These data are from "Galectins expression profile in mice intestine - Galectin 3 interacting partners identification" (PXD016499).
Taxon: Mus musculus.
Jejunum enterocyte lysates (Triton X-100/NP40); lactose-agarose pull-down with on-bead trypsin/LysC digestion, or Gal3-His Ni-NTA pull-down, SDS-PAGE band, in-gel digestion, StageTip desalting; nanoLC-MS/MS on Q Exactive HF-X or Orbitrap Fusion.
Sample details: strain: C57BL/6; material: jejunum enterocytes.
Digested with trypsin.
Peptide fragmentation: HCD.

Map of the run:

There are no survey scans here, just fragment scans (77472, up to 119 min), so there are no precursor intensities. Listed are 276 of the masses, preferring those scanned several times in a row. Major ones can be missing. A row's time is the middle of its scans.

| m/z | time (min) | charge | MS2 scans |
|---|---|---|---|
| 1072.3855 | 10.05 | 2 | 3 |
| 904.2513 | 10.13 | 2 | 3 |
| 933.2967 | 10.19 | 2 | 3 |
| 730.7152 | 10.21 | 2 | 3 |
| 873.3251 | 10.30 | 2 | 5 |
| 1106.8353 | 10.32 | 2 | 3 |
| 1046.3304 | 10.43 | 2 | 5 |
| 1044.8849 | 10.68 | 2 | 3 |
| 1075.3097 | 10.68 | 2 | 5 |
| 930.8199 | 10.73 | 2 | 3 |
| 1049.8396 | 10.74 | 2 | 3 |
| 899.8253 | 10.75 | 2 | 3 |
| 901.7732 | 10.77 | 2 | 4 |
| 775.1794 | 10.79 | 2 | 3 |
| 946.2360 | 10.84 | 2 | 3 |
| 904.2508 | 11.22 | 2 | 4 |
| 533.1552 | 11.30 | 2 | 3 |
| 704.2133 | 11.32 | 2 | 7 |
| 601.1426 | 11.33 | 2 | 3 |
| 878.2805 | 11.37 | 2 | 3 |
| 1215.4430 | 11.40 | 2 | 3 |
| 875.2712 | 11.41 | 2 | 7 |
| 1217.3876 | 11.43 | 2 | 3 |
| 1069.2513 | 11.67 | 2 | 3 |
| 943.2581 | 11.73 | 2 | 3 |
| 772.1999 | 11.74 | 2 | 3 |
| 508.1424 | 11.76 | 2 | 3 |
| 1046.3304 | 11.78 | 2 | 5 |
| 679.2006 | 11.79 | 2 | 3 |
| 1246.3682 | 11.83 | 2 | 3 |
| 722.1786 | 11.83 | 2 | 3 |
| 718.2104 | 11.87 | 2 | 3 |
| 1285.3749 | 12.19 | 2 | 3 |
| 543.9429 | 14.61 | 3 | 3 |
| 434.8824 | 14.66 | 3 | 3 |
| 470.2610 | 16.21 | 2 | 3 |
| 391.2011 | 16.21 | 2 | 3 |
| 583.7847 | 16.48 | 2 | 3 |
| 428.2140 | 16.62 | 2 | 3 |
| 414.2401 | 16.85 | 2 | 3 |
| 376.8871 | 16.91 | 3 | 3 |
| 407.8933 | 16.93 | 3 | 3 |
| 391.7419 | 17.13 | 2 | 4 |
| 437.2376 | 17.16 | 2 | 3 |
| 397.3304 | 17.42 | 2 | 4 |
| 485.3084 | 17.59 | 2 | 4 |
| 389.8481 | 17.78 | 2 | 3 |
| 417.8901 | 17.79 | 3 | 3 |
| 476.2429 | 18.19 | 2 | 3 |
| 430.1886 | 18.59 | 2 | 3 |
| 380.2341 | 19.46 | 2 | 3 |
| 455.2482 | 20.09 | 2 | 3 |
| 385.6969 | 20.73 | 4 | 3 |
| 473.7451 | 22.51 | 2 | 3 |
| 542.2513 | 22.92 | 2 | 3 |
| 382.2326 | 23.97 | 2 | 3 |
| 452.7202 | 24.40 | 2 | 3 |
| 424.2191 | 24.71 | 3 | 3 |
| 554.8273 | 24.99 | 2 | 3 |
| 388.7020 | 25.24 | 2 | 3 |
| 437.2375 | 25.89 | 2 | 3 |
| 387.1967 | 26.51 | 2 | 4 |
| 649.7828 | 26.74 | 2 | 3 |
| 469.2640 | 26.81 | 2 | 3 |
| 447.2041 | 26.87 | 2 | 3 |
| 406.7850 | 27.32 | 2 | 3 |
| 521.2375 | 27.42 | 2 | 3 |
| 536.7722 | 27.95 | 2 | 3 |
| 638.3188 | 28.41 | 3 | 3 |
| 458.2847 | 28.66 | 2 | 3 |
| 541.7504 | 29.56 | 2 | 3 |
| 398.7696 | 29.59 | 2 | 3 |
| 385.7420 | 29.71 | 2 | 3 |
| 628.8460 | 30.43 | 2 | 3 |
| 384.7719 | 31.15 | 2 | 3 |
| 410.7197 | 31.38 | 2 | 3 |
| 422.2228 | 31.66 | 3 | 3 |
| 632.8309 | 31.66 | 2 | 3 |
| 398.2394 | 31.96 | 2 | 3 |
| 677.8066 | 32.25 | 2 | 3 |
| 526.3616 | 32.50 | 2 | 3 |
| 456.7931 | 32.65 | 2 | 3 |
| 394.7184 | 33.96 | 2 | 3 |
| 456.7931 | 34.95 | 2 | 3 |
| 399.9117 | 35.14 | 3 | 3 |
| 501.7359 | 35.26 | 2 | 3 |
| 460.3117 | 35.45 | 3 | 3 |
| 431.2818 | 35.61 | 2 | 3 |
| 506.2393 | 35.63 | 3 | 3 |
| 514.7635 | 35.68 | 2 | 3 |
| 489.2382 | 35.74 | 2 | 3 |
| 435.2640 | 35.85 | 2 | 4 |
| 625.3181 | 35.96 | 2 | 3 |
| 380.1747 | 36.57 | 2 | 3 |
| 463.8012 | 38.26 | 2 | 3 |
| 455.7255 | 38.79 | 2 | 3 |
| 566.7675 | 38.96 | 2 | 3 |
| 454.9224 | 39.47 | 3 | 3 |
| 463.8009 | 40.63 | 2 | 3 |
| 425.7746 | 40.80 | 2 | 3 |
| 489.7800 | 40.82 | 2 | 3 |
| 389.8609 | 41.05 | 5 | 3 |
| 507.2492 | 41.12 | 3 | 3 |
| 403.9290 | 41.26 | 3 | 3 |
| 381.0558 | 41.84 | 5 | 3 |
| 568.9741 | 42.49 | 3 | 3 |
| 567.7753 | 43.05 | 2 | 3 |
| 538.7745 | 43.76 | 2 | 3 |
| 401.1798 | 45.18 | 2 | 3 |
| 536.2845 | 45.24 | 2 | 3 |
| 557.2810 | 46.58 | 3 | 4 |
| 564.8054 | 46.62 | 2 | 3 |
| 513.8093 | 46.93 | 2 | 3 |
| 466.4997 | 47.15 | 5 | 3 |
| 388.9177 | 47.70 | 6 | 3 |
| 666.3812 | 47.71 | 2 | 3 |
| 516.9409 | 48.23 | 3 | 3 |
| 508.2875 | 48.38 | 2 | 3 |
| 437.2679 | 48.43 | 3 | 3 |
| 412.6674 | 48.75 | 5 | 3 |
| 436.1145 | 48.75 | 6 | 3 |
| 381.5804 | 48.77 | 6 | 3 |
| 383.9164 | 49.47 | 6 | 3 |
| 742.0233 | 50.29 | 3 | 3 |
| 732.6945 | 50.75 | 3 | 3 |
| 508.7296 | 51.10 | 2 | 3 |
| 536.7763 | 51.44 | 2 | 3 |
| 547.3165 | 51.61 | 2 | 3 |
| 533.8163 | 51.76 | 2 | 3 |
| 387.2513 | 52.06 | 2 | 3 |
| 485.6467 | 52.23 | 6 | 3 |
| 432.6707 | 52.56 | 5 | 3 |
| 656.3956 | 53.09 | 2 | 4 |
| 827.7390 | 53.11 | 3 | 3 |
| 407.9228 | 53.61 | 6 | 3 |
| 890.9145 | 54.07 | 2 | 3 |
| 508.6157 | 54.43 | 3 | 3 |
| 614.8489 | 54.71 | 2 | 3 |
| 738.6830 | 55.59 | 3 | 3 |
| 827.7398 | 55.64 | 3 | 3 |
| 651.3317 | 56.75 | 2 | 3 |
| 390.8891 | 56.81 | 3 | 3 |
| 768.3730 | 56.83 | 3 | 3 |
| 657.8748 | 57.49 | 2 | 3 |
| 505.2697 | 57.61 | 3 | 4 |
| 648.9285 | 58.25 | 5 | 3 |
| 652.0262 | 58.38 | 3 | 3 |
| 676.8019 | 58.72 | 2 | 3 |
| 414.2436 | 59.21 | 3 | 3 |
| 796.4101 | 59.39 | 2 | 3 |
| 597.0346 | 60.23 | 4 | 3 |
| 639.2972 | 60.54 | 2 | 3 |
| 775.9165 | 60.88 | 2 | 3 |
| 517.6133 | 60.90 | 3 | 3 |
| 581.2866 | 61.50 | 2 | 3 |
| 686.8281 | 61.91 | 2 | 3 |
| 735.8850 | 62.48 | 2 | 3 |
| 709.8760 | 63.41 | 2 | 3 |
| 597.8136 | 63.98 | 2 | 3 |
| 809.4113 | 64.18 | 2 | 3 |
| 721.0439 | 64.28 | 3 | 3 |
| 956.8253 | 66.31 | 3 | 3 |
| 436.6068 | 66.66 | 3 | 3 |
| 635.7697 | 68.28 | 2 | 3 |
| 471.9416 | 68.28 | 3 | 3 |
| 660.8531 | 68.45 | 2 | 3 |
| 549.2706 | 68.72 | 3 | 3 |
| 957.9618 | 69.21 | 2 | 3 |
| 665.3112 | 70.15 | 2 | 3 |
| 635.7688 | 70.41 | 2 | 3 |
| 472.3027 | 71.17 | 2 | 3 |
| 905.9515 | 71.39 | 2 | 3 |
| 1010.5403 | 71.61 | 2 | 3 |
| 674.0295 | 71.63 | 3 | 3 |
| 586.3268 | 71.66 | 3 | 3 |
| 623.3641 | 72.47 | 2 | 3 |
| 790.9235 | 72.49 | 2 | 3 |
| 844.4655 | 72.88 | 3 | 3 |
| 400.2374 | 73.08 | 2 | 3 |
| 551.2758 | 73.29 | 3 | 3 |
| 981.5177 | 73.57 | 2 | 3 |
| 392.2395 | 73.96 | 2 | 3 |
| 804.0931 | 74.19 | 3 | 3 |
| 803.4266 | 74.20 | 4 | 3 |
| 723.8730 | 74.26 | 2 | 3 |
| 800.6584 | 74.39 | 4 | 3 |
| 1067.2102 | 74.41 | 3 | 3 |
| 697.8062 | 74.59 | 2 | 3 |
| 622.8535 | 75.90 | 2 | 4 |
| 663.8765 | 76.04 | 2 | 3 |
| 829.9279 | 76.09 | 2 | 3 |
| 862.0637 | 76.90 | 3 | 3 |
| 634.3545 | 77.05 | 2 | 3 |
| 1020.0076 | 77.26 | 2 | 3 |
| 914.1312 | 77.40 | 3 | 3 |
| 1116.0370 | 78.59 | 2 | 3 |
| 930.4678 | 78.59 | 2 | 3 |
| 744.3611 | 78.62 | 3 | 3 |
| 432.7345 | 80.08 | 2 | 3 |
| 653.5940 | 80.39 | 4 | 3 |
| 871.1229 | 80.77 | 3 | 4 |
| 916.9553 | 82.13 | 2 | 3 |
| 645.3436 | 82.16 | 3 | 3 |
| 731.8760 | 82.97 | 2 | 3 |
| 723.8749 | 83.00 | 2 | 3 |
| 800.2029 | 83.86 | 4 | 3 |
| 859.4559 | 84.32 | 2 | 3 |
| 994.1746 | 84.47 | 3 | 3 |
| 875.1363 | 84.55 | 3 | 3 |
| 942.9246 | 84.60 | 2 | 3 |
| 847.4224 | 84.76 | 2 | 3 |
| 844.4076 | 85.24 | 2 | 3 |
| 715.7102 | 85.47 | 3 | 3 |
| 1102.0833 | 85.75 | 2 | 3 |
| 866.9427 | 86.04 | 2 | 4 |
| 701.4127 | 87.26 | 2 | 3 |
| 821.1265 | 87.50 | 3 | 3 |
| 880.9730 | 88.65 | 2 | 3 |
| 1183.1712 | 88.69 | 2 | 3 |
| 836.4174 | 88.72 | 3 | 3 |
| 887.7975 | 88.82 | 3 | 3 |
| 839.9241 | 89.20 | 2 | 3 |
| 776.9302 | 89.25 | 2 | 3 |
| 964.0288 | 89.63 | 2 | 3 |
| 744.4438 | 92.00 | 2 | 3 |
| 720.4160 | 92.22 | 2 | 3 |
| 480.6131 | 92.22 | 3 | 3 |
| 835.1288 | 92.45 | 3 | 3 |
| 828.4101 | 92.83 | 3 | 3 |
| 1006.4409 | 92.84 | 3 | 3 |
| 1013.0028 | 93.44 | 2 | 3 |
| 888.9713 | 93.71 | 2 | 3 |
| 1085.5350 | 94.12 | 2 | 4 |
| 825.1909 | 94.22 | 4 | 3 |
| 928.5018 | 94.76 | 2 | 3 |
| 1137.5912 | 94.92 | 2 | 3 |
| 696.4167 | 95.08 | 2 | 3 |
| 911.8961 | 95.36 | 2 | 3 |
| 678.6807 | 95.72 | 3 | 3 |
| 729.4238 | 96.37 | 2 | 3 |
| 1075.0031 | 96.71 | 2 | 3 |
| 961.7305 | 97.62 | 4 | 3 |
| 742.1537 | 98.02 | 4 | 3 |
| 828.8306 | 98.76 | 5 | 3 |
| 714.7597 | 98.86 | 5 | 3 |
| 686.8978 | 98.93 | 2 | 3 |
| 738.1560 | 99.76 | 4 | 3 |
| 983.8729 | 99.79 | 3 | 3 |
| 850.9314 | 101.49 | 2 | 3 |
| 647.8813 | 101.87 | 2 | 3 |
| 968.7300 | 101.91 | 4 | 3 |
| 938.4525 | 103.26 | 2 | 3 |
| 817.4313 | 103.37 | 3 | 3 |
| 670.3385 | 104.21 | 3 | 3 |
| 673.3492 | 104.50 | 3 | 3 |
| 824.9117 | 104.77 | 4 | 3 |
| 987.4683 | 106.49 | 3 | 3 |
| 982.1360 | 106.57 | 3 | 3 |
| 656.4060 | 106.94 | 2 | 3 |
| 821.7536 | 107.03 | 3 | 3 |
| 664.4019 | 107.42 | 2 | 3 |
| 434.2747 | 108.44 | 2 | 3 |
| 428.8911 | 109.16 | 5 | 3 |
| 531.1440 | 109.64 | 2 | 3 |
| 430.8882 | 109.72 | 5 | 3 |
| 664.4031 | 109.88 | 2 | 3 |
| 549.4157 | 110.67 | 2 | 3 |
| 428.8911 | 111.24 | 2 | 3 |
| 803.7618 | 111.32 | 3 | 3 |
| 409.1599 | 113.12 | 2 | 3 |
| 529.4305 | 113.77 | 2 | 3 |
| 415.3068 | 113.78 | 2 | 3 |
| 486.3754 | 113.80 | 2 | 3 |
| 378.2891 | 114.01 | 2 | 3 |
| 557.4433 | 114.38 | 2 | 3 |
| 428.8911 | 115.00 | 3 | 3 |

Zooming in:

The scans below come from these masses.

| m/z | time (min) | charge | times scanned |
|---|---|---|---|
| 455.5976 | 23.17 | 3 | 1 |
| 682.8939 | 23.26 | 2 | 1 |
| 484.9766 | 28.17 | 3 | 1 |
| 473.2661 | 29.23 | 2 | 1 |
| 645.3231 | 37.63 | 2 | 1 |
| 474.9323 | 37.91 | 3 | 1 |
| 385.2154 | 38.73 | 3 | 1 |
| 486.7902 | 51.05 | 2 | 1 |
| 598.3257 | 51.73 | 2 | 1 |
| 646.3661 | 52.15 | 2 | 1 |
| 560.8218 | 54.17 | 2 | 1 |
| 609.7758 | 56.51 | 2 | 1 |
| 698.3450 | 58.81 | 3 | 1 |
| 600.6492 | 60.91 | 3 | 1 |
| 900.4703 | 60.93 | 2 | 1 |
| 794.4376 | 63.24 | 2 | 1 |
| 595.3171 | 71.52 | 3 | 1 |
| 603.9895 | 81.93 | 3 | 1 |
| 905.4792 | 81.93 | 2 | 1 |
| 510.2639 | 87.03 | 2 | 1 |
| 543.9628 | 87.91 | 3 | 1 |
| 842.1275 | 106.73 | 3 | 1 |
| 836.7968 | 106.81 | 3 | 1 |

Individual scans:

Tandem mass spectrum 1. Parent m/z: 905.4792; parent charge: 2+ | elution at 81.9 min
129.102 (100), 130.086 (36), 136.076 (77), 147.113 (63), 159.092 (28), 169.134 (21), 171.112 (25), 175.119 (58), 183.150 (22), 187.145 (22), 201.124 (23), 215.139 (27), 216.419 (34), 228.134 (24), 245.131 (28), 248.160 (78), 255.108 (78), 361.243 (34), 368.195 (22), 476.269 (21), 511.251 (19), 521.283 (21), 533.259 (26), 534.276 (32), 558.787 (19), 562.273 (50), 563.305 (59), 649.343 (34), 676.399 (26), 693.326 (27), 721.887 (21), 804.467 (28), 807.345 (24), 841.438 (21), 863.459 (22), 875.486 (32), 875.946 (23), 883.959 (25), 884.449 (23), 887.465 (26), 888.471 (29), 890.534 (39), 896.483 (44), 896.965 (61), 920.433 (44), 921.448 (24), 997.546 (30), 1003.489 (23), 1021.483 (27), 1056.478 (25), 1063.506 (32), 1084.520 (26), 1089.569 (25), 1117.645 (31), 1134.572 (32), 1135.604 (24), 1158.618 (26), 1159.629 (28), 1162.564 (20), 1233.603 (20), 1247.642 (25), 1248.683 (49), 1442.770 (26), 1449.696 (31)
Call: [+26.0157]-NGGLGHMNITLLSDITK (moderate, 80%)
Annotated peaks: 129.102 is y1-H2O, 130.086 is y1-NH3, 147.113 is y1, 171.112 is int. GL, 187.145 is int. IT-CO, 201.124 is int. LS, 215.139 is int. IT, 228.134 is int. NI, 248.160 is y2, 255.108 is b3, 361.243 is y3, 368.195 is b4, 476.269 is y4, 511.251 is b10^2, 534.276 is a6, 558.787 is b11-H2O^2, 562.273 is b6, 563.305 is y5, 676.399 is y6, 693.326 is b7, 721.887 is y13^2, 807.345 is b8, 890.534 is y8, 896.483 is p-H2O^2, 896.965 is p-NH3^2, 920.433 is b9, 1003.489 is b10-H2O, 1021.483 is b10, 1117.645 is y10, 1134.572 is b11, 1247.642 is b12, 1248.683 is y11, 1442.770 is y13, 1449.696 is b14

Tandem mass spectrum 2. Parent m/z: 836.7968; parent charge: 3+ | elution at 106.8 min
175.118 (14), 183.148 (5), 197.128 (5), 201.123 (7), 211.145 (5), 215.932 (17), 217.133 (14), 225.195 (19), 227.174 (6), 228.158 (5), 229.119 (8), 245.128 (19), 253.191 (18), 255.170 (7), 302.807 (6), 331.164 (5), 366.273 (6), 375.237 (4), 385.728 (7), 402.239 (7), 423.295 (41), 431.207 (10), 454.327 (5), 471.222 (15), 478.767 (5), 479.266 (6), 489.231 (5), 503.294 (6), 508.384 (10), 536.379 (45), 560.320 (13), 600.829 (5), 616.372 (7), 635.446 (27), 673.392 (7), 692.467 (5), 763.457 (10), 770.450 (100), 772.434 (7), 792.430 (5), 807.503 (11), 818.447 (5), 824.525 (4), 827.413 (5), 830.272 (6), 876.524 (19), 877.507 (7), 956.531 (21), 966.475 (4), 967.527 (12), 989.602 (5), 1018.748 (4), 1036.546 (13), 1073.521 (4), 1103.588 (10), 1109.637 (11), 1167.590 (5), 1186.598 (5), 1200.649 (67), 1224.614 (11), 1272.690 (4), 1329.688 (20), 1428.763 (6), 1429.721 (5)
Call: [+26.0157]-LLLGLVGDC[+57.0215]LVEPFWPLGTGVAR (strong, 90%)
Annotated peaks: 175.118 is y1, 183.148 is int. PL-CO, 201.123 is int. VE-CO, 211.145 is int. PL, 217.133 is int. PF-CO, 225.195 is a2, 227.174 is int. LL, 229.119 is int. VE, 245.128 is int. PF, 253.191 is b2, 366.273 is b3, 385.728 is y8^2, 402.239 is y4, 423.295 is b4, 431.207 is int. PFW, 478.767 is y9^2, 503.294 is y5, 508.384 is a5, 536.379 is b5, 560.320 is y6, 600.829 is y11^2, 635.446 is b6, 673.392 is y7, 692.467 is b7, 770.450 is y8, 807.503 is b8, 956.531 is y9, 967.527 is b9, 1103.588 is y10, 1200.649 is y11, 1329.688 is y12, 1428.763 is y13

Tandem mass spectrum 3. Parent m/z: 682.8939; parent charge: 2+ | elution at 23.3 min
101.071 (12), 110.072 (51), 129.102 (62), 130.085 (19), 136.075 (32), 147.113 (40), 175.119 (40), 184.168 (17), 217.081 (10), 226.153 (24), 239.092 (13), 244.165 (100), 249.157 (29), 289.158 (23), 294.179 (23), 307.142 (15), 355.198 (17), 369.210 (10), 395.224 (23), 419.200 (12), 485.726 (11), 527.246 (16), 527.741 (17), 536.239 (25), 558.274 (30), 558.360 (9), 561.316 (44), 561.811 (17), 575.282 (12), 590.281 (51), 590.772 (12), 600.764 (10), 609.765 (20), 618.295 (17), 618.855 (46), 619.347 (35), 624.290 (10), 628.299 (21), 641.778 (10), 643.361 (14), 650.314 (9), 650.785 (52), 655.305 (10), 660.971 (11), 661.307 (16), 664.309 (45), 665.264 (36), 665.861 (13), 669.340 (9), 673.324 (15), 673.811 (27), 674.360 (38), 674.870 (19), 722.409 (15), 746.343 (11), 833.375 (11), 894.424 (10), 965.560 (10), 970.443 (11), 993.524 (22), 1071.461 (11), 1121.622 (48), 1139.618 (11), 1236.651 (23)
Call: KPFNRPPGVQPK (strong, 90%)
Annotated peaks: 101.071 is immonium Q, 129.102 is y1-H2O, 130.085 is y1-NH3, 147.113 is y1, 226.153 is b2, 244.165 is y2, 355.198 is y3-NH3, 561.316 is b10^2, 561.811 is y10-NH3^2, 618.855 is y11^2, 643.361 is b5, 722.409 is y7, 1121.622 is b10, 1139.618 is y10

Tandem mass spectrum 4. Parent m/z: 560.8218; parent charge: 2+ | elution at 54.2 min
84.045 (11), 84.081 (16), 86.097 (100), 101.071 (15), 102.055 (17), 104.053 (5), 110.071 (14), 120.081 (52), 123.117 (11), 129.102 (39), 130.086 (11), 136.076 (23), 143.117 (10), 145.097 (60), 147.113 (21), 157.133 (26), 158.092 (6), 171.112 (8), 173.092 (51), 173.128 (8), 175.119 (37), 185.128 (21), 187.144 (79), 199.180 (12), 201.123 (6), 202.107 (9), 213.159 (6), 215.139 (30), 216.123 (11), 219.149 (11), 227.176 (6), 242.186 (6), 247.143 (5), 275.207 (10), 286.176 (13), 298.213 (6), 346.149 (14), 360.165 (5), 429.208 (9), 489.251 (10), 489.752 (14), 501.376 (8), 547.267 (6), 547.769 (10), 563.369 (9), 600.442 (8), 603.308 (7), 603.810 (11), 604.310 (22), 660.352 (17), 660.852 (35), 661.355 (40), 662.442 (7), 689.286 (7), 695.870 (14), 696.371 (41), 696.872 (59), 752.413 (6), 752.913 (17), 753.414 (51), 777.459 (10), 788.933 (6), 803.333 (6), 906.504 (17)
Call: TLEDVFLRK (very strong, 99%)
Annotated peaks: 84.045 is immonium E-H2O, 84.081 is immonium K-NH3, 86.097 is immonium L/I, 102.055 is immonium E, 120.081 is immonium F, 129.102 is y1-H2O, 130.086 is y1-NH3, 147.113 is y1, 187.144 is a2, 215.139 is b2, 563.369 is y4, 662.442 is y5, 777.459 is y6, 906.504 is y7

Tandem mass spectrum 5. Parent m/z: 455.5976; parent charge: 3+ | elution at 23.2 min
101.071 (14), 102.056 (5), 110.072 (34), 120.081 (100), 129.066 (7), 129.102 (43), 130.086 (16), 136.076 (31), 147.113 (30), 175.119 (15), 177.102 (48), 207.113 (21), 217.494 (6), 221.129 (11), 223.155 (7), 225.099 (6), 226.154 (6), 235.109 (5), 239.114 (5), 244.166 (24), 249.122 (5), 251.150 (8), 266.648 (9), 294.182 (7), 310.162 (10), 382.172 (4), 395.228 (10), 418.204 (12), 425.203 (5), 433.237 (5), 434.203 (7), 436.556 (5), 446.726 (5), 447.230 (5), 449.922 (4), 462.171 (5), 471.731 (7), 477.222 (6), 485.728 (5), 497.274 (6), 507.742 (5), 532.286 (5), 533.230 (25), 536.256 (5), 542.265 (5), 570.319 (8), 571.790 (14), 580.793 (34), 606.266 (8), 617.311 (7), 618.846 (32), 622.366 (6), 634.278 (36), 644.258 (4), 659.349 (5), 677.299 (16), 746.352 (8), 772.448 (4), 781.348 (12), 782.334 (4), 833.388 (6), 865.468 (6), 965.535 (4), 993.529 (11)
Same neutral mass as scan 3, in a different charge state and at about the same time. Recurring here: scan 3's b2, y1, y2 and y11^2.
Call: KPFNRPPGVQPK (strong, 90%)
Annotated peaks: 101.071 is immonium Q, 120.081 is immonium F, 129.102 is y1-H2O, 130.086 is y1-NH3, 147.113 is y1, 226.154 is b2, 244.166 is y2, 449.922 is p-NH3^3, 570.319 is y10^2, 618.846 is y11^2

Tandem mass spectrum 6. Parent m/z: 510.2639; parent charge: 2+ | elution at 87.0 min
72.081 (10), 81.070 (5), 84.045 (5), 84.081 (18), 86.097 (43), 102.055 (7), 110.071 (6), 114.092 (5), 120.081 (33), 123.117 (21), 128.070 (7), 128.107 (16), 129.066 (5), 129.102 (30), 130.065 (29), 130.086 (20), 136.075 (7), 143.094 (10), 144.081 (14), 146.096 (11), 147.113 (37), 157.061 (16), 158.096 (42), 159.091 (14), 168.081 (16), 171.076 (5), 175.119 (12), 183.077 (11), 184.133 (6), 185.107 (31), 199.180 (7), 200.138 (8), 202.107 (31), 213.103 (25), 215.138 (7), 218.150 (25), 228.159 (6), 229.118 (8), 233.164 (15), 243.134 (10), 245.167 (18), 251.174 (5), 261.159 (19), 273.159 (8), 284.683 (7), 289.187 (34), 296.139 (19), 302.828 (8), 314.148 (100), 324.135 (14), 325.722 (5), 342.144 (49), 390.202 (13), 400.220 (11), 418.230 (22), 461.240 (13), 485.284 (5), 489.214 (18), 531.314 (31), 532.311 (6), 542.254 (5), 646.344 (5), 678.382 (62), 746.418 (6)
Call: [+26.0157]-EWFLEAAK (strong, 85%)
Annotated peaks: 84.045 is immonium E-H2O, 84.081 is immonium K-NH3, 86.097 is immonium L/I, 102.055 is immonium E, 120.081 is immonium F, 128.070 is a1, 129.102 is y1-H2O, 130.086 is y1-NH3, 147.113 is y1, 159.091 is immonium W, 200.138 is y2-H2O, 215.138 is int. LE-CO, 218.150 is y2, 233.164 is int. FL-CO, 243.134 is int. LE, 261.159 is int. FL, 289.187 is y3, 314.148 is a2, 324.135 is b2-H2O, 342.144 is b2, 390.202 is int. FLE, 400.220 is y4-H2O, 418.230 is y4, 461.240 is int. FLEA, 489.214 is b3, 531.314 is y5, 678.382 is y6

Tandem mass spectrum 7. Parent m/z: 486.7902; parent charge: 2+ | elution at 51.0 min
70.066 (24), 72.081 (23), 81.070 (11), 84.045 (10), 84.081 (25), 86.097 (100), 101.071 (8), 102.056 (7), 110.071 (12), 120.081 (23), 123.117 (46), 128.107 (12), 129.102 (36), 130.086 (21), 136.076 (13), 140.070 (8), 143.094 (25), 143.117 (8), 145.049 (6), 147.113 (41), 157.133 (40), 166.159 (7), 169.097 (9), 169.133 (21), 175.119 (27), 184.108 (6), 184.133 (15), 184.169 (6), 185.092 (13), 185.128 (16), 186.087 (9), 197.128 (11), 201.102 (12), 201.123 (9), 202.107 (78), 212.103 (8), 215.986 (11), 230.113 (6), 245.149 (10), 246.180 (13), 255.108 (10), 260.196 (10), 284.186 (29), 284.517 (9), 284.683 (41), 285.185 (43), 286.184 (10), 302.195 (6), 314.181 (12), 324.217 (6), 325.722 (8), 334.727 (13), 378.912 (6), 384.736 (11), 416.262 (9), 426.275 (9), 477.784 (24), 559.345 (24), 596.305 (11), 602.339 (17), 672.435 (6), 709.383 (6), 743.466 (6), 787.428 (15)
Call: QTALAELVK (very strong, 99%)
Annotated peaks: 72.081 is immonium V, 84.045 is immonium E-H2O, 84.081 is immonium K-NH3, 86.097 is immonium L/I, 101.071 is a1, 102.056 is immonium E, 129.102 is y1-H2O, 130.086 is y1-NH3, 147.113 is y1, 212.103 is b2-H2O, 230.113 is b2, 246.180 is y2, 477.784 is p-H2O^2, 559.345 is y5, 596.305 is b6-H2O, 672.435 is y6, 709.383 is b7-H2O, 743.466 is y7

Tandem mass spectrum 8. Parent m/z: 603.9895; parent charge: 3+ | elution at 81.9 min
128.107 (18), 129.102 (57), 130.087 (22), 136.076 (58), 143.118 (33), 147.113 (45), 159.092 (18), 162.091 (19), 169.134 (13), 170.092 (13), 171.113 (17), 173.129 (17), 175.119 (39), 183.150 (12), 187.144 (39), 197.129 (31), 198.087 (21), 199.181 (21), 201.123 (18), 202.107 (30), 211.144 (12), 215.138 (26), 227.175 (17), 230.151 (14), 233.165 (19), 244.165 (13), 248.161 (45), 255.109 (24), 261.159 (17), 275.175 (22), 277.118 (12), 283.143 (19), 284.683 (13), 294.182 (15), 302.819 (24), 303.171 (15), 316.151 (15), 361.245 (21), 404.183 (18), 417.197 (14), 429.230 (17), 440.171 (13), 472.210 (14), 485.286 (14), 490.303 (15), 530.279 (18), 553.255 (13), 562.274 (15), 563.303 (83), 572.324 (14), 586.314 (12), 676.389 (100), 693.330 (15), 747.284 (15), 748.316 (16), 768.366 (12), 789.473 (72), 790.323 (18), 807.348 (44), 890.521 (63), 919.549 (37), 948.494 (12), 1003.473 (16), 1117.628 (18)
Call: [+26.0157]-NGGLGHMNITLLSDITK (strong, 85%)
Annotated peaks: 129.102 is y1-H2O, 130.087 is y1-NH3, 143.118 is int. GL-CO, 147.113 is y1, 170.092 is a2, 171.113 is int. GL, 173.129 is int. LS-CO, 187.144 is int. IT-CO, 197.129 is int. IT-H2O, 198.087 is b2, 199.181 is int. LL-CO, 201.123 is int. LS, 215.138 is int. IT, 227.175 is int. LL, 230.151 is y2-H2O, 248.161 is y2, 255.109 is b3, 316.151 is int. LSD, 361.245 is y3, 404.183 is b8^2, 417.197 is int. SDIT, 440.171 is int. GHMN, 562.274 is b6, 563.303 is y5, 676.389 is y6, 789.473 is y7, 790.323 is b8-NH3, 890.521 is y8, 1003.473 is b10-H2O

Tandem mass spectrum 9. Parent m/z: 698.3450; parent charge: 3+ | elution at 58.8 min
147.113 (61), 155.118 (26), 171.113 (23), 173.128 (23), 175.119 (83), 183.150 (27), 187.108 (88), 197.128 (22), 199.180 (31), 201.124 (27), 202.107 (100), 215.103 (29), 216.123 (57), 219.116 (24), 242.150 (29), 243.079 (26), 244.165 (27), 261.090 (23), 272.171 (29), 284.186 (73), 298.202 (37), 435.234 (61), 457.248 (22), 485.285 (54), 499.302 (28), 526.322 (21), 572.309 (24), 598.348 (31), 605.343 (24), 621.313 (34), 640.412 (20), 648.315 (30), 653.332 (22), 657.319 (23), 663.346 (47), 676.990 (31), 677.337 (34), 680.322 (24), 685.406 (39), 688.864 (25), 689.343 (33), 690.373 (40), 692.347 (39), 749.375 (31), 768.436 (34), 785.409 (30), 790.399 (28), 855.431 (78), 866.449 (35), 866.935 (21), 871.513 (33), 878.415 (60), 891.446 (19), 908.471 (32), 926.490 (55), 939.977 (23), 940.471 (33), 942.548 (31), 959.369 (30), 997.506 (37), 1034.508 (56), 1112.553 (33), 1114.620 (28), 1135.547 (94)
Call: DVM[+15.9949]DFIKDQSLSHESVVK (strong, 90%)
Annotated peaks: 147.113 is y1, 173.128 is y3^2, 187.108 is a2, 215.103 is b2, 692.347 is p-H2O^3, 785.409 is y7, 866.449 is y15^2, 939.977 is y16^2, 940.471 is y16^2 isotope

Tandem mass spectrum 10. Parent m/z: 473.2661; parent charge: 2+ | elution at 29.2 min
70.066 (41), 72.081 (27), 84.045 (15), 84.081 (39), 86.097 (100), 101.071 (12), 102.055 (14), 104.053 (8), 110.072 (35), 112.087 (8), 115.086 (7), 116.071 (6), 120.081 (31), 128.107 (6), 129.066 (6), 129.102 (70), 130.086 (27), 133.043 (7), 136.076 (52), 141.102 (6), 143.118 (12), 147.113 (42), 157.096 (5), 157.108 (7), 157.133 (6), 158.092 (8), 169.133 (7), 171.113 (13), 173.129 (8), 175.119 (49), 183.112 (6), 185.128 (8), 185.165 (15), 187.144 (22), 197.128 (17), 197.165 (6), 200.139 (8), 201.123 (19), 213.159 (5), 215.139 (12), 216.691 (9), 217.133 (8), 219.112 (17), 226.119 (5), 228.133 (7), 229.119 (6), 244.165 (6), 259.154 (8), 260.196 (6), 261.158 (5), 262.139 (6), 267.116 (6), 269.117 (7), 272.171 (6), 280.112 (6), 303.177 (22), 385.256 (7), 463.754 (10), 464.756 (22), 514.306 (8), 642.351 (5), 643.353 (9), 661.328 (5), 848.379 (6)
Call: RFPLEQR (very strong, 98%)
Annotated peaks: 70.066 is immonium P, 84.045 is immonium E-H2O, 86.097 is immonium L/I, 101.071 is immonium Q, 102.055 is immonium E, 112.087 is immonium R-NH3, 120.081 is immonium F, 157.108 is y1-H2O, 158.092 is y1-NH3, 175.119 is y1, 303.177 is y2, 464.756 is p-NH3^2, 514.306 is b4, 642.351 is y5, 643.353 is b5

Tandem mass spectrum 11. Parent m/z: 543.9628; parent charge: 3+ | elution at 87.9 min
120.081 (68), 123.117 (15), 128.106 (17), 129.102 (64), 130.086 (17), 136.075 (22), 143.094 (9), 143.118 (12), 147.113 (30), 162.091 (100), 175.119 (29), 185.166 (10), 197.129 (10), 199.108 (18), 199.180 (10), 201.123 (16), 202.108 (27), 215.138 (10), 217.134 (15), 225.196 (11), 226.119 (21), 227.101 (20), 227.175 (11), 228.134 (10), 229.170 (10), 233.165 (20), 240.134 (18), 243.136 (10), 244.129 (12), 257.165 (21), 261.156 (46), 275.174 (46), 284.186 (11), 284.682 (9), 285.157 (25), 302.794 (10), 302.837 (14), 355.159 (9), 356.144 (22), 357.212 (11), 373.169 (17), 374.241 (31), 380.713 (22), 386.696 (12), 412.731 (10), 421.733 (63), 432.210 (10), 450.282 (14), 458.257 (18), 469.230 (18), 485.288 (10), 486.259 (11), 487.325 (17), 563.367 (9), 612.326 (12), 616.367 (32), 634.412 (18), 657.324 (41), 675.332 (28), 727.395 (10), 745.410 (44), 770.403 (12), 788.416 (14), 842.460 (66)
Call: [+42.0106]-FLEKDIPEEILNK (strong, 85%)
Annotated peaks: 120.081 is immonium F, 129.102 is y1-H2O, 130.086 is y1-NH3, 147.113 is y1, 162.091 is a1, 199.108 is int. PE-CO, 199.180 is int. IL-CO, 215.138 is int. LE-CO, 227.101 is int. PE, 227.175 is int. IL, 228.134 is int. LN, 243.136 is int. LE, 244.129 is y2-NH3, 261.156 is y2, 275.174 is a2, 285.157 is b2-H2O, 355.159 is int. EKD-H2O, 356.144 is int. PEE, 357.212 is y3-NH3, 373.169 is int. EKD, 374.241 is y3, 412.731 is y7-H2O^2, 421.733 is y7^2, 432.210 is b3, 469.230 is int. IPEE, 486.259 is int. LEKD, 487.325 is y4, 616.367 is y5, 657.324 is b5-H2O, 675.332 is b5, 727.395 is y6-H2O, 745.410 is y6, 770.403 is b6-H2O, 788.416 is b6, 842.460 is y7

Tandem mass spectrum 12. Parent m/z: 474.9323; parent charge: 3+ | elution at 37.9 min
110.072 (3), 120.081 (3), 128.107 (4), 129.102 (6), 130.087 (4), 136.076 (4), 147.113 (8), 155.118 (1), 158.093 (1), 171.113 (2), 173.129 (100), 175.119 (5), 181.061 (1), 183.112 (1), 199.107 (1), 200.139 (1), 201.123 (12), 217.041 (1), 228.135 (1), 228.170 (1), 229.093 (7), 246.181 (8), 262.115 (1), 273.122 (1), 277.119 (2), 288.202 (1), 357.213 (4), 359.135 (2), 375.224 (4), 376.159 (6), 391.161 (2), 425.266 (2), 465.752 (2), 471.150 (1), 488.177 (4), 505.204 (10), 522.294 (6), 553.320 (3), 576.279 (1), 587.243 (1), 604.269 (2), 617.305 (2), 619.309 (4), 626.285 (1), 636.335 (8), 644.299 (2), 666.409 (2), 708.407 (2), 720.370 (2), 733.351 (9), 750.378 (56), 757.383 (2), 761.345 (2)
Call: REEAGTLLQHLR (strong, 90%)
Annotated peaks: 110.072 is immonium H, 158.093 is y1-NH3, 175.119 is y1, 288.202 is y2, 425.266 is y3, 553.320 is y4, 626.285 is b6-H2O, 644.299 is b6, 666.409 is y5, 757.383 is b7

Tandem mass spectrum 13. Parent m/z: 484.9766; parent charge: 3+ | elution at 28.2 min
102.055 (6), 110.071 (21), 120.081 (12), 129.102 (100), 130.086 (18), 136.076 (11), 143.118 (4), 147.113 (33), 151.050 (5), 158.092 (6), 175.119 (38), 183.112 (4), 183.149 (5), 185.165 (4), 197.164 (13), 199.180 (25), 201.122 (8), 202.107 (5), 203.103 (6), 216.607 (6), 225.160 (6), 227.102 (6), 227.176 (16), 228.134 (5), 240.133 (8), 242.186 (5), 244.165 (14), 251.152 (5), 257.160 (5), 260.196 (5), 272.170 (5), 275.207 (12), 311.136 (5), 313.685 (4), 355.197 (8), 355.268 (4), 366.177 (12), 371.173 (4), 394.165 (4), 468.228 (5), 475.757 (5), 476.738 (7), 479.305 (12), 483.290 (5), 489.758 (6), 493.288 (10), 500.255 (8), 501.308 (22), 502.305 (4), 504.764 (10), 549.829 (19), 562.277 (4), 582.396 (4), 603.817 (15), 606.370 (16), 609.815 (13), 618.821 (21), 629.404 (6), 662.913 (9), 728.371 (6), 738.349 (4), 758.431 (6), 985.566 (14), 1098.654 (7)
Call: KLILGGLEKPEKK (very strong, 99%)
Annotated peaks: 102.055 is immonium E, 129.102 is y1-H2O, 130.086 is y1-NH3, 147.113 is y1, 225.160 is b2-NH3, 228.134 is int. LGG, 242.186 is b2, 251.152 is y4^2, 275.207 is y2, 355.197 is int. EKP, 355.268 is b3, 479.305 is p-NH3^3, 483.290 is y4-H2O, 493.288 is y9^2, 549.829 is y10^2, 582.396 is b6, 606.370 is y11^2, 662.913 is y12^2, 985.566 is y9, 1098.654 is y10

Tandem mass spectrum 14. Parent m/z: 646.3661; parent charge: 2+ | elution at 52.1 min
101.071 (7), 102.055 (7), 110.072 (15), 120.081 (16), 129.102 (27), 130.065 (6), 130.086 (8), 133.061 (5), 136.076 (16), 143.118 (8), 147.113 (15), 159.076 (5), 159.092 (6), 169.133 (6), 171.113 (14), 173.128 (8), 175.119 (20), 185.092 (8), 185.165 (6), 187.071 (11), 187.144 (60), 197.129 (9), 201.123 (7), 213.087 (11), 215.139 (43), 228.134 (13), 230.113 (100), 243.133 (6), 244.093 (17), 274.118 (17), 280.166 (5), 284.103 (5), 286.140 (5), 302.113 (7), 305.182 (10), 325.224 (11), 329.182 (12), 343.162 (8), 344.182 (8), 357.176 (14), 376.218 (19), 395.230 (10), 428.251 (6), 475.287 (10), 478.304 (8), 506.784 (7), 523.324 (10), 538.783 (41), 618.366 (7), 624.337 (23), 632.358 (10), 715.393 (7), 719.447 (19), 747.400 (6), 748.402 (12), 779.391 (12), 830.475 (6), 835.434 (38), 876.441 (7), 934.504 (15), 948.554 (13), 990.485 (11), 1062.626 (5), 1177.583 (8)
Call: TLEPVKPPTVPN (very strong, 99%)
Annotated peaks: 102.055 is immonium E, 133.061 is y1, 187.144 is a2, 197.129 is b2-H2O, 213.087 is y2-NH3, 215.139 is b2, 230.113 is y2, 325.224 is int. PVK, 329.182 is y3, 344.182 is b3, 395.230 is int. PPTV, 624.337 is y6, 948.554 is y9, 1062.626 is b10

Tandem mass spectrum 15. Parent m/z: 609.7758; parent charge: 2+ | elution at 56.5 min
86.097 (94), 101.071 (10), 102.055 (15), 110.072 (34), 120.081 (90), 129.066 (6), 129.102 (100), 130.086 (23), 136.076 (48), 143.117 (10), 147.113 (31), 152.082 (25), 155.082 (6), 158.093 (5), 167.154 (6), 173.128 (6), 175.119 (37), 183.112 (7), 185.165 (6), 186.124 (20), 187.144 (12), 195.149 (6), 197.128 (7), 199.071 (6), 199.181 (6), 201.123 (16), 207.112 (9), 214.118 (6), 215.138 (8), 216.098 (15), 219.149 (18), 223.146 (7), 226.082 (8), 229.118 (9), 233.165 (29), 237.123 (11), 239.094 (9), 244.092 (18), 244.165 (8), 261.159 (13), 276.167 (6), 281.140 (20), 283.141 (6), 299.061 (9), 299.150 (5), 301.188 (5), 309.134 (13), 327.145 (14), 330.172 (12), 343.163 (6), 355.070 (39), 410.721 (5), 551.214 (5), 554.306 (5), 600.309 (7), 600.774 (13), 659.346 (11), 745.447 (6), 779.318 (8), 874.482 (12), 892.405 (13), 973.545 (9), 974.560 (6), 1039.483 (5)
Call: [+42.0106]-HFILDEC[+57.0215]DK (moderate, 70%)
Annotated peaks: 86.097 is immonium L/I, 102.055 is immonium E, 110.072 is immonium H, 120.081 is immonium F, 129.102 is y1-H2O, 130.086 is y1-NH3, 147.113 is y1, 152.082 is a1, 299.150 is a2, 309.134 is b2-H2O, 327.145 is b2, 551.214 is y4, 600.774 is p-H2O^2, 779.318 is y6, 892.405 is y7, 1039.483 is y8

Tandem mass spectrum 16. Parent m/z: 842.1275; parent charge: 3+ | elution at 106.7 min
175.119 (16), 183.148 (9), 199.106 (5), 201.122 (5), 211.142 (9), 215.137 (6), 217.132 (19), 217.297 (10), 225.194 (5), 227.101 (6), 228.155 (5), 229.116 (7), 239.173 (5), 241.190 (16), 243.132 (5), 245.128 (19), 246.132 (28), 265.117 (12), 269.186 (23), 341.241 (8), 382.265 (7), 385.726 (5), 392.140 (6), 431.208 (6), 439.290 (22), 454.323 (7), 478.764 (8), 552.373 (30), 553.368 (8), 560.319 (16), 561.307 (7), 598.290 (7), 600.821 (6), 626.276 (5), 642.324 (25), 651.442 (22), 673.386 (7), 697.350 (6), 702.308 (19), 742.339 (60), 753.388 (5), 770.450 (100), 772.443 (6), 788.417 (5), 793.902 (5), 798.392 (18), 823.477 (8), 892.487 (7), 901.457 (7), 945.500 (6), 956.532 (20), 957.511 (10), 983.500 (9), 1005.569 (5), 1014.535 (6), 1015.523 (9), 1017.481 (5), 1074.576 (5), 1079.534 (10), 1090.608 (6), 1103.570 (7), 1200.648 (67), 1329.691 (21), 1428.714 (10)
Against scan 2, the neutral mass is about 15.99 Da heavier. The peaks in common include scan 2's y7, y8, y8^2, y9, y9^2, y11, y11^2 and y12. Moved by the same mass: that scan's b2 to 269.186, b3 to 382.265, b4 to 439.290, b5 to 552.373, b6 to 651.442.
Call: [+42.0106]-LLLGLVGDC[+57.0215]LVEPFWPLGTGVAR (strong, 85%)
Annotated peaks: 175.119 is y1, 183.148 is int. PL-CO, 199.106 is int. EP-CO, 201.122 is int. VE-CO, 211.142 is int. PL, 217.132 is int. PF-CO, 227.101 is int. EP, 229.116 is int. VE, 241.190 is a2, 245.128 is int. PF, 269.186 is b2, 382.265 is b3, 385.726 is y8^2, 431.208 is int. PFW, 439.290 is b4, 478.764 is y9^2, 552.373 is b5, 560.319 is y6, 600.821 is y11^2, 651.442 is b6, 673.386 is y7, 770.450 is y8, 823.477 is b8, 956.532 is y9, 1200.648 is y11, 1329.691 is y12

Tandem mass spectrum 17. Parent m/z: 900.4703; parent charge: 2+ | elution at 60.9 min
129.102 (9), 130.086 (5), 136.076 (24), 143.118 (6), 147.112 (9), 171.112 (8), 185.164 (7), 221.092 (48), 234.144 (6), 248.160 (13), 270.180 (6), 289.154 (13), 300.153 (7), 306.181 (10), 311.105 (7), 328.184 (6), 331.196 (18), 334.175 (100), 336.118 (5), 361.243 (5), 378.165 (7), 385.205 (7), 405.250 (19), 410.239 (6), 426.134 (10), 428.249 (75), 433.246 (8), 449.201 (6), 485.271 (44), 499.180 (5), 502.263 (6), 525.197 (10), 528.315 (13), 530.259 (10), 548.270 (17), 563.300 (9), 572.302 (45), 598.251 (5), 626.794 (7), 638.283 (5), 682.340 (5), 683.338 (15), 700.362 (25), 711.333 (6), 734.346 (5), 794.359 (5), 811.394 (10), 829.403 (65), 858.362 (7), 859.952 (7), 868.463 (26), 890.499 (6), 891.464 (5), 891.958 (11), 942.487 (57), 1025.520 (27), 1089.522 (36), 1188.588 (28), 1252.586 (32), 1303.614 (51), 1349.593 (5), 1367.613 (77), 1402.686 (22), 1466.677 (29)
Compared with scan 8, the neutral mass is about 10.02 Da lighter. The peaks in common include that scan's y1, y2, y3 and y5.
Call: NGGLGHM[+15.9949]NITLLSDITK (strong, 90%)
Annotated peaks: 129.102 is y1-H2O, 130.086 is y1-NH3, 147.112 is y1, 248.160 is y2, 361.243 is y3, 563.300 is y5, 711.333 is b14-H2O^2, 891.464 is p-H2O^2, 891.958 is p-NH3^2

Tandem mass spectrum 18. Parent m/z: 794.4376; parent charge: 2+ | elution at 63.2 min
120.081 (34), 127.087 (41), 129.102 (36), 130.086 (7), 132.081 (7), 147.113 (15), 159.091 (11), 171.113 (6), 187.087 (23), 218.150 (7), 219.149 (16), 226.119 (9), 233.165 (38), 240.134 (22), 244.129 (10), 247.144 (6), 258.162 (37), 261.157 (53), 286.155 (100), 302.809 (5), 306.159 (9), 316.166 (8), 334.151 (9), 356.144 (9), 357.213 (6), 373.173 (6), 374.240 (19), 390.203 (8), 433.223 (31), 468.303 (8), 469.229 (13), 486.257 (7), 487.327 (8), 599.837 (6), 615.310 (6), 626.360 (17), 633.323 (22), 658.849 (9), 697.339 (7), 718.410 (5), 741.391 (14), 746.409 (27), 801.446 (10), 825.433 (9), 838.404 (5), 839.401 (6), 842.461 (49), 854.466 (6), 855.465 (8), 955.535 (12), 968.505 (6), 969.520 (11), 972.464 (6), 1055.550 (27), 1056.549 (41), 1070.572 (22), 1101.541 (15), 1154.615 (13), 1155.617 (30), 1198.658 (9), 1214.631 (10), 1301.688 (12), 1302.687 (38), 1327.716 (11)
Against scan 11, this peptide measures about 42.01 Da lighter. The peaks in common include scan 11's y1, y3, y4 and y7. Shifted by that mass: scan 11's b3 to 390.203, b5 to 633.323, b6 to 746.409.
Call: FLEKDIPEEILNK (very strong, 99%)
Annotated peaks: 120.081 is immonium F, 129.102 is y1-H2O, 130.086 is y1-NH3, 147.113 is y1, 233.165 is a2, 244.129 is y2-NH3, 261.157 is b2, 356.144 is int. PEE, 357.213 is y3-NH3, 373.173 is int. EKD, 374.240 is y3, 390.203 is b3, 469.229 is int. IPEE, 486.257 is int. LEKD, 487.327 is y4, 599.837 is y10^2, 615.310 is b5-H2O, 633.323 is b5, 718.410 is a6, 746.409 is b6, 825.433 is y7-NH3, 842.461 is y7, 955.535 is y8, 1070.572 is y9, 1101.541 is b9, 1198.658 is y10, 1214.631 is b10, 1327.716 is b11

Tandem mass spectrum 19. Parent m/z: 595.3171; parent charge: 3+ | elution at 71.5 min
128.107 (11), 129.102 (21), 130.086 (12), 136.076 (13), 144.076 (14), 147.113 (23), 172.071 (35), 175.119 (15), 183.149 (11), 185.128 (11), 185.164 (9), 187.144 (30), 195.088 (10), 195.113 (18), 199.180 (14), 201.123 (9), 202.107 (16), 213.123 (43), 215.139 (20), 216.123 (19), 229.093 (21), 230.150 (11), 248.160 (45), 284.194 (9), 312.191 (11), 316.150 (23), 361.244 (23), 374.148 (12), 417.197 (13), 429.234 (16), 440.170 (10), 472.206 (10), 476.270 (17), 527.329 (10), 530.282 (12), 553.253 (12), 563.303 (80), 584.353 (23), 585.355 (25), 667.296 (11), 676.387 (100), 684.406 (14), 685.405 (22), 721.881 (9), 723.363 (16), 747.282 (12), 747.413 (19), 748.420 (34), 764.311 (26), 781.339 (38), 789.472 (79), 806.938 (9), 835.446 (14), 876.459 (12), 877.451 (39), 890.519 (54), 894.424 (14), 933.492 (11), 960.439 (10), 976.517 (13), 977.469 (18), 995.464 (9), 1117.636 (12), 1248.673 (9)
Compared with scan 17, this peptide measures about 16.00 Da lighter. The peaks in common include that scan's y1, y2, y3 and y5.
Call: NGGLGHMNITLLSDITK (very strong, 99%)
Annotated peaks: 129.102 is y1-H2O, 130.086 is y1-NH3, 144.076 is a2, 147.113 is y1, 172.071 is b2, 187.144 is int. IT-CO, 195.088 is int. GH, 201.123 is int. LS, 215.139 is int. IT, 229.093 is b3, 230.150 is y2-H2O, 248.160 is y2, 316.150 is int. LSD, 361.244 is y3, 417.197 is int. SDIT, 429.234 is int. LLSD, 440.170 is int. GHMN, 476.270 is y4, 563.303 is y5, 667.296 is b7, 676.387 is y6, 721.881 is y13^2, 764.311 is b8-NH3, 781.339 is b8, 789.472 is y7, 806.938 is y15^2, 835.446 is y16^2, 890.519 is y8, 894.424 is b9, 977.469 is b10-H2O, 995.464 is b10, 1117.636 is y10

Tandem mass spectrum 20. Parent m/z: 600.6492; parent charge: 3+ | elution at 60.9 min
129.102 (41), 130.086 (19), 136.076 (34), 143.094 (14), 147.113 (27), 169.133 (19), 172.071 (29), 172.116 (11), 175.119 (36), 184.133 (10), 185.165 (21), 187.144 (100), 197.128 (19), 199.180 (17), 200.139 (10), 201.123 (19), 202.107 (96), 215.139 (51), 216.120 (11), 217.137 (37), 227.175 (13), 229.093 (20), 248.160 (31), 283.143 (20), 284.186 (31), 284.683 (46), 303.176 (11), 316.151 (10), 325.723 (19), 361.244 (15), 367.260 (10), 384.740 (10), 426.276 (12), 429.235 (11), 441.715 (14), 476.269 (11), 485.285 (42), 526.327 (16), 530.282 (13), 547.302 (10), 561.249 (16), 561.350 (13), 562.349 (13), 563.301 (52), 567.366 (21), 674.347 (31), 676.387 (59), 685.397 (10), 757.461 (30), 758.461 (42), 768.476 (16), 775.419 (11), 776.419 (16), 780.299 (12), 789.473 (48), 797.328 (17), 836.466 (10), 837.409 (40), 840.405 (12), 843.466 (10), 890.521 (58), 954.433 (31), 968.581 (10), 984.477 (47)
Same neutral mass as scan 17, at another charge and at about the same time. Recurring here: scan 17's y1, y2, y3 and y5.
Call: NGGLGHM[+15.9949]NITLLSDITK (very strong, 99%)
Annotated peaks: 129.102 is y1-H2O, 130.086 is y1-NH3, 147.113 is y1, 172.071 is b2, 229.093 is b3, 248.160 is y2, 316.151 is int. LSD, 361.244 is y3, 429.235 is int. LLSD, 476.269 is y4, 563.301 is y5, 676.387 is y6, 789.473 is y7, 797.328 is b8, 890.521 is y8

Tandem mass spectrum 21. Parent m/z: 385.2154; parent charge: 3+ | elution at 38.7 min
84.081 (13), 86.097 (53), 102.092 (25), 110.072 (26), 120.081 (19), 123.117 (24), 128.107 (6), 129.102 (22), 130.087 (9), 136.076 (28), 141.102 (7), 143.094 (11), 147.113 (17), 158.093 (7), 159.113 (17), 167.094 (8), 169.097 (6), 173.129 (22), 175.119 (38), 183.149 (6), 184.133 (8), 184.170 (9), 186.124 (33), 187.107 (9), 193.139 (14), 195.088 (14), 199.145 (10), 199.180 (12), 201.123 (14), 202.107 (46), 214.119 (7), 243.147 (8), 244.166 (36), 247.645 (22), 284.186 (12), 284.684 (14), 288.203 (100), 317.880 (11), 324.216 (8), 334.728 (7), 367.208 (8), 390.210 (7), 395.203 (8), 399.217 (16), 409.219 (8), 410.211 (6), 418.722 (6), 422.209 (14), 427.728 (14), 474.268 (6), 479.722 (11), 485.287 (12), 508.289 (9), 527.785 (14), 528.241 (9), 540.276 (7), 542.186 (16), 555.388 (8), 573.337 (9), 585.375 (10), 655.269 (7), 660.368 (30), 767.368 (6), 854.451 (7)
Call: VSLGHSVADLR (very strong, 99%)
Annotated peaks: 86.097 is immonium L/I, 110.072 is immonium H, 158.093 is y1-NH3, 159.113 is a2, 169.097 is b2-H2O, 175.119 is y1, 187.107 is b2, 288.203 is y2, 367.208 is b8-H2O^2, 390.210 is y7-H2O^2, 395.203 is int. SLGH, 399.217 is y7^2, 418.722 is y8-H2O^2, 427.728 is y8^2, 474.268 is y4, 527.785 is y10^2, 573.337 is y5, 660.368 is y6, 854.451 is y8

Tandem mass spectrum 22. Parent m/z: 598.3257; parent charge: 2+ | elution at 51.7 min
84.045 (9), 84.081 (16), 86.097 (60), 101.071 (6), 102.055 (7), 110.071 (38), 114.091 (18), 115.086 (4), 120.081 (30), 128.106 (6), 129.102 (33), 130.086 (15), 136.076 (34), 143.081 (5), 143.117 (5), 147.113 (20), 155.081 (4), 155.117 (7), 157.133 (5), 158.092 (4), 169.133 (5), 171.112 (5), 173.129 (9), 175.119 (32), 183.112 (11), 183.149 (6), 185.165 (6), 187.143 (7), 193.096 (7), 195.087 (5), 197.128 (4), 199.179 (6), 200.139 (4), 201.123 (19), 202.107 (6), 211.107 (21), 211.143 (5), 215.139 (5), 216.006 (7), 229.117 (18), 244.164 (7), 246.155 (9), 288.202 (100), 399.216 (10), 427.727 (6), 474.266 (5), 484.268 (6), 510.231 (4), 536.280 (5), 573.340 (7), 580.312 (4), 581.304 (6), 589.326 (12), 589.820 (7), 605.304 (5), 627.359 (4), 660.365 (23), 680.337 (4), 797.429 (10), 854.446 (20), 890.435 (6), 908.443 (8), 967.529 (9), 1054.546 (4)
Compared with scan 21, this peptide measures about 42.01 Da heavier. The peaks in common include scan 21's y1, y2, y4, y5, y6, y8 and y8^2. Shifted by that mass: that scan's b2 to 229.117.
Call: [+42.0106]-VSLGHSVADLR (strong, 85%)
Annotated peaks: 86.097 is immonium L/I, 110.071 is immonium H, 114.091 is a1, 143.117 is int. LG-CO, 158.092 is y1-NH3, 171.112 is int. LG, 175.119 is y1, 195.087 is int. GH, 201.123 is a2, 211.107 is b2-H2O, 229.117 is b2, 288.202 is y2, 427.727 is y8^2, 474.266 is y4, 484.268 is y9^2, 536.280 is b5, 573.340 is y5, 605.304 is b6-H2O, 660.365 is y6, 797.429 is y7, 854.446 is y8, 890.435 is b9-H2O, 908.443 is b9, 967.529 is y9

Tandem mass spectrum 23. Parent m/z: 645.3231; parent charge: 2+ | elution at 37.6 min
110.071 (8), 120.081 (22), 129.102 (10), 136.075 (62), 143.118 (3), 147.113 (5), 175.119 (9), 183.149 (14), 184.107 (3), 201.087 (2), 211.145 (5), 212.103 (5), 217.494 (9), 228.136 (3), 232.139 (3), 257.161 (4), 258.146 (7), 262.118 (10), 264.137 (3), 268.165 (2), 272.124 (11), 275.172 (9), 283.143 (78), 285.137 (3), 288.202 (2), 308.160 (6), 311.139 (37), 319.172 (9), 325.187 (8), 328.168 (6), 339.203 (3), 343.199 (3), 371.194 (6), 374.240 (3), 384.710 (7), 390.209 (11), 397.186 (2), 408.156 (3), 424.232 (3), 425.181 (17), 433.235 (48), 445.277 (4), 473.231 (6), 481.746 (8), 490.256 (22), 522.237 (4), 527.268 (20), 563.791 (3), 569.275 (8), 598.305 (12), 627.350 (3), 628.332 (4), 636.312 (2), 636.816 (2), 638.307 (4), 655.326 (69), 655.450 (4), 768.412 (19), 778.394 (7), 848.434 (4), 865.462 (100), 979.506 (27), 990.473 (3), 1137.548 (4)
Call: YFNPIGAHASGR (very strong, 99%)
Annotated peaks: 110.071 is immonium H, 120.081 is immonium F, 136.075 is immonium Y, 175.119 is y1, 183.149 is int. PI-CO, 184.107 is int. NP-CO, 211.145 is int. PI, 212.103 is int. NP, 232.139 is y2, 262.118 is int. FN, 268.165 is int. PIG, 283.143 is a2, 311.139 is b2, 319.172 is y3, 325.187 is int. NPI, 328.168 is y7^2, 339.203 is int. PIGA, 384.710 is y8^2, 390.209 is y4, 397.186 is a3, 408.156 is b3-NH3, 424.232 is y9-H2O^2, 425.181 is b3, 433.235 is y9^2, 481.746 is y10-NH3^2, 490.256 is y10^2, 522.237 is b4, 527.268 is y5, 563.791 is y11^2, 598.305 is y6, 636.312 is p-H2O^2, 636.816 is p-H2O^2 isotope, 655.326 is y7, 768.412 is y8, 848.434 is y9-NH3, 865.462 is y9, 979.506 is y10

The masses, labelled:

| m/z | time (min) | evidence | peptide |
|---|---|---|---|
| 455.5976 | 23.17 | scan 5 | KPFNRPPGVQPK |
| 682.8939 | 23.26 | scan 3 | KPFNRPPGVQPK |
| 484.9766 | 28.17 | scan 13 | KLILGGLEKPEKK |
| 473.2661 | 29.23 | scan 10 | RFPLEQR |
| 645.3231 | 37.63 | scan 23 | YFNPIGAHASGR |
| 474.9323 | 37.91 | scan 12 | REEAGTLLQHLR |
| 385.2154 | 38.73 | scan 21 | VSLGHSVADLR |
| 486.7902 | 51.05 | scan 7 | QTALAELVK |
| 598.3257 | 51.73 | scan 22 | [+42.0106]-VSLGHSVADLR |
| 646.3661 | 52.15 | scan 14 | TLEPVKPPTVPN |
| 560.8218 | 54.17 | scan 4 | TLEDVFLRK |
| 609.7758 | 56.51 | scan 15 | [+42.0106]-HFILDEC[+57.0215]DK (uncertain) |
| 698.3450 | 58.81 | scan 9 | DVM[+15.9949]DFIKDQSLSHESVVK |
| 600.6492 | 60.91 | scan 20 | NGGLGHM[+15.9949]NITLLSDITK |
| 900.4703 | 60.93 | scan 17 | NGGLGHM[+15.9949]NITLLSDITK |
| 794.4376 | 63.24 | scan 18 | FLEKDIPEEILNK |
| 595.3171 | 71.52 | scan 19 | NGGLGHMNITLLSDITK |
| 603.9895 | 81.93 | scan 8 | [+26.0157]-NGGLGHMNITLLSDITK |
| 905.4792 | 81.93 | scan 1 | [+26.0157]-NGGLGHMNITLLSDITK (uncertain) |
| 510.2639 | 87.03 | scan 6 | [+26.0157]-EWFLEAAK |
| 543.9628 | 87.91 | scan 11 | [+42.0106]-FLEKDIPEEILNK |
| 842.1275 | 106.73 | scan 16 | [+42.0106]-LLLGLVGDC[+57.0215]LVEPFWPLGTGVAR |
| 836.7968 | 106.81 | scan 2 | [+26.0157]-LLLGLVGDC[+57.0215]LVEPFWPLGTGVAR |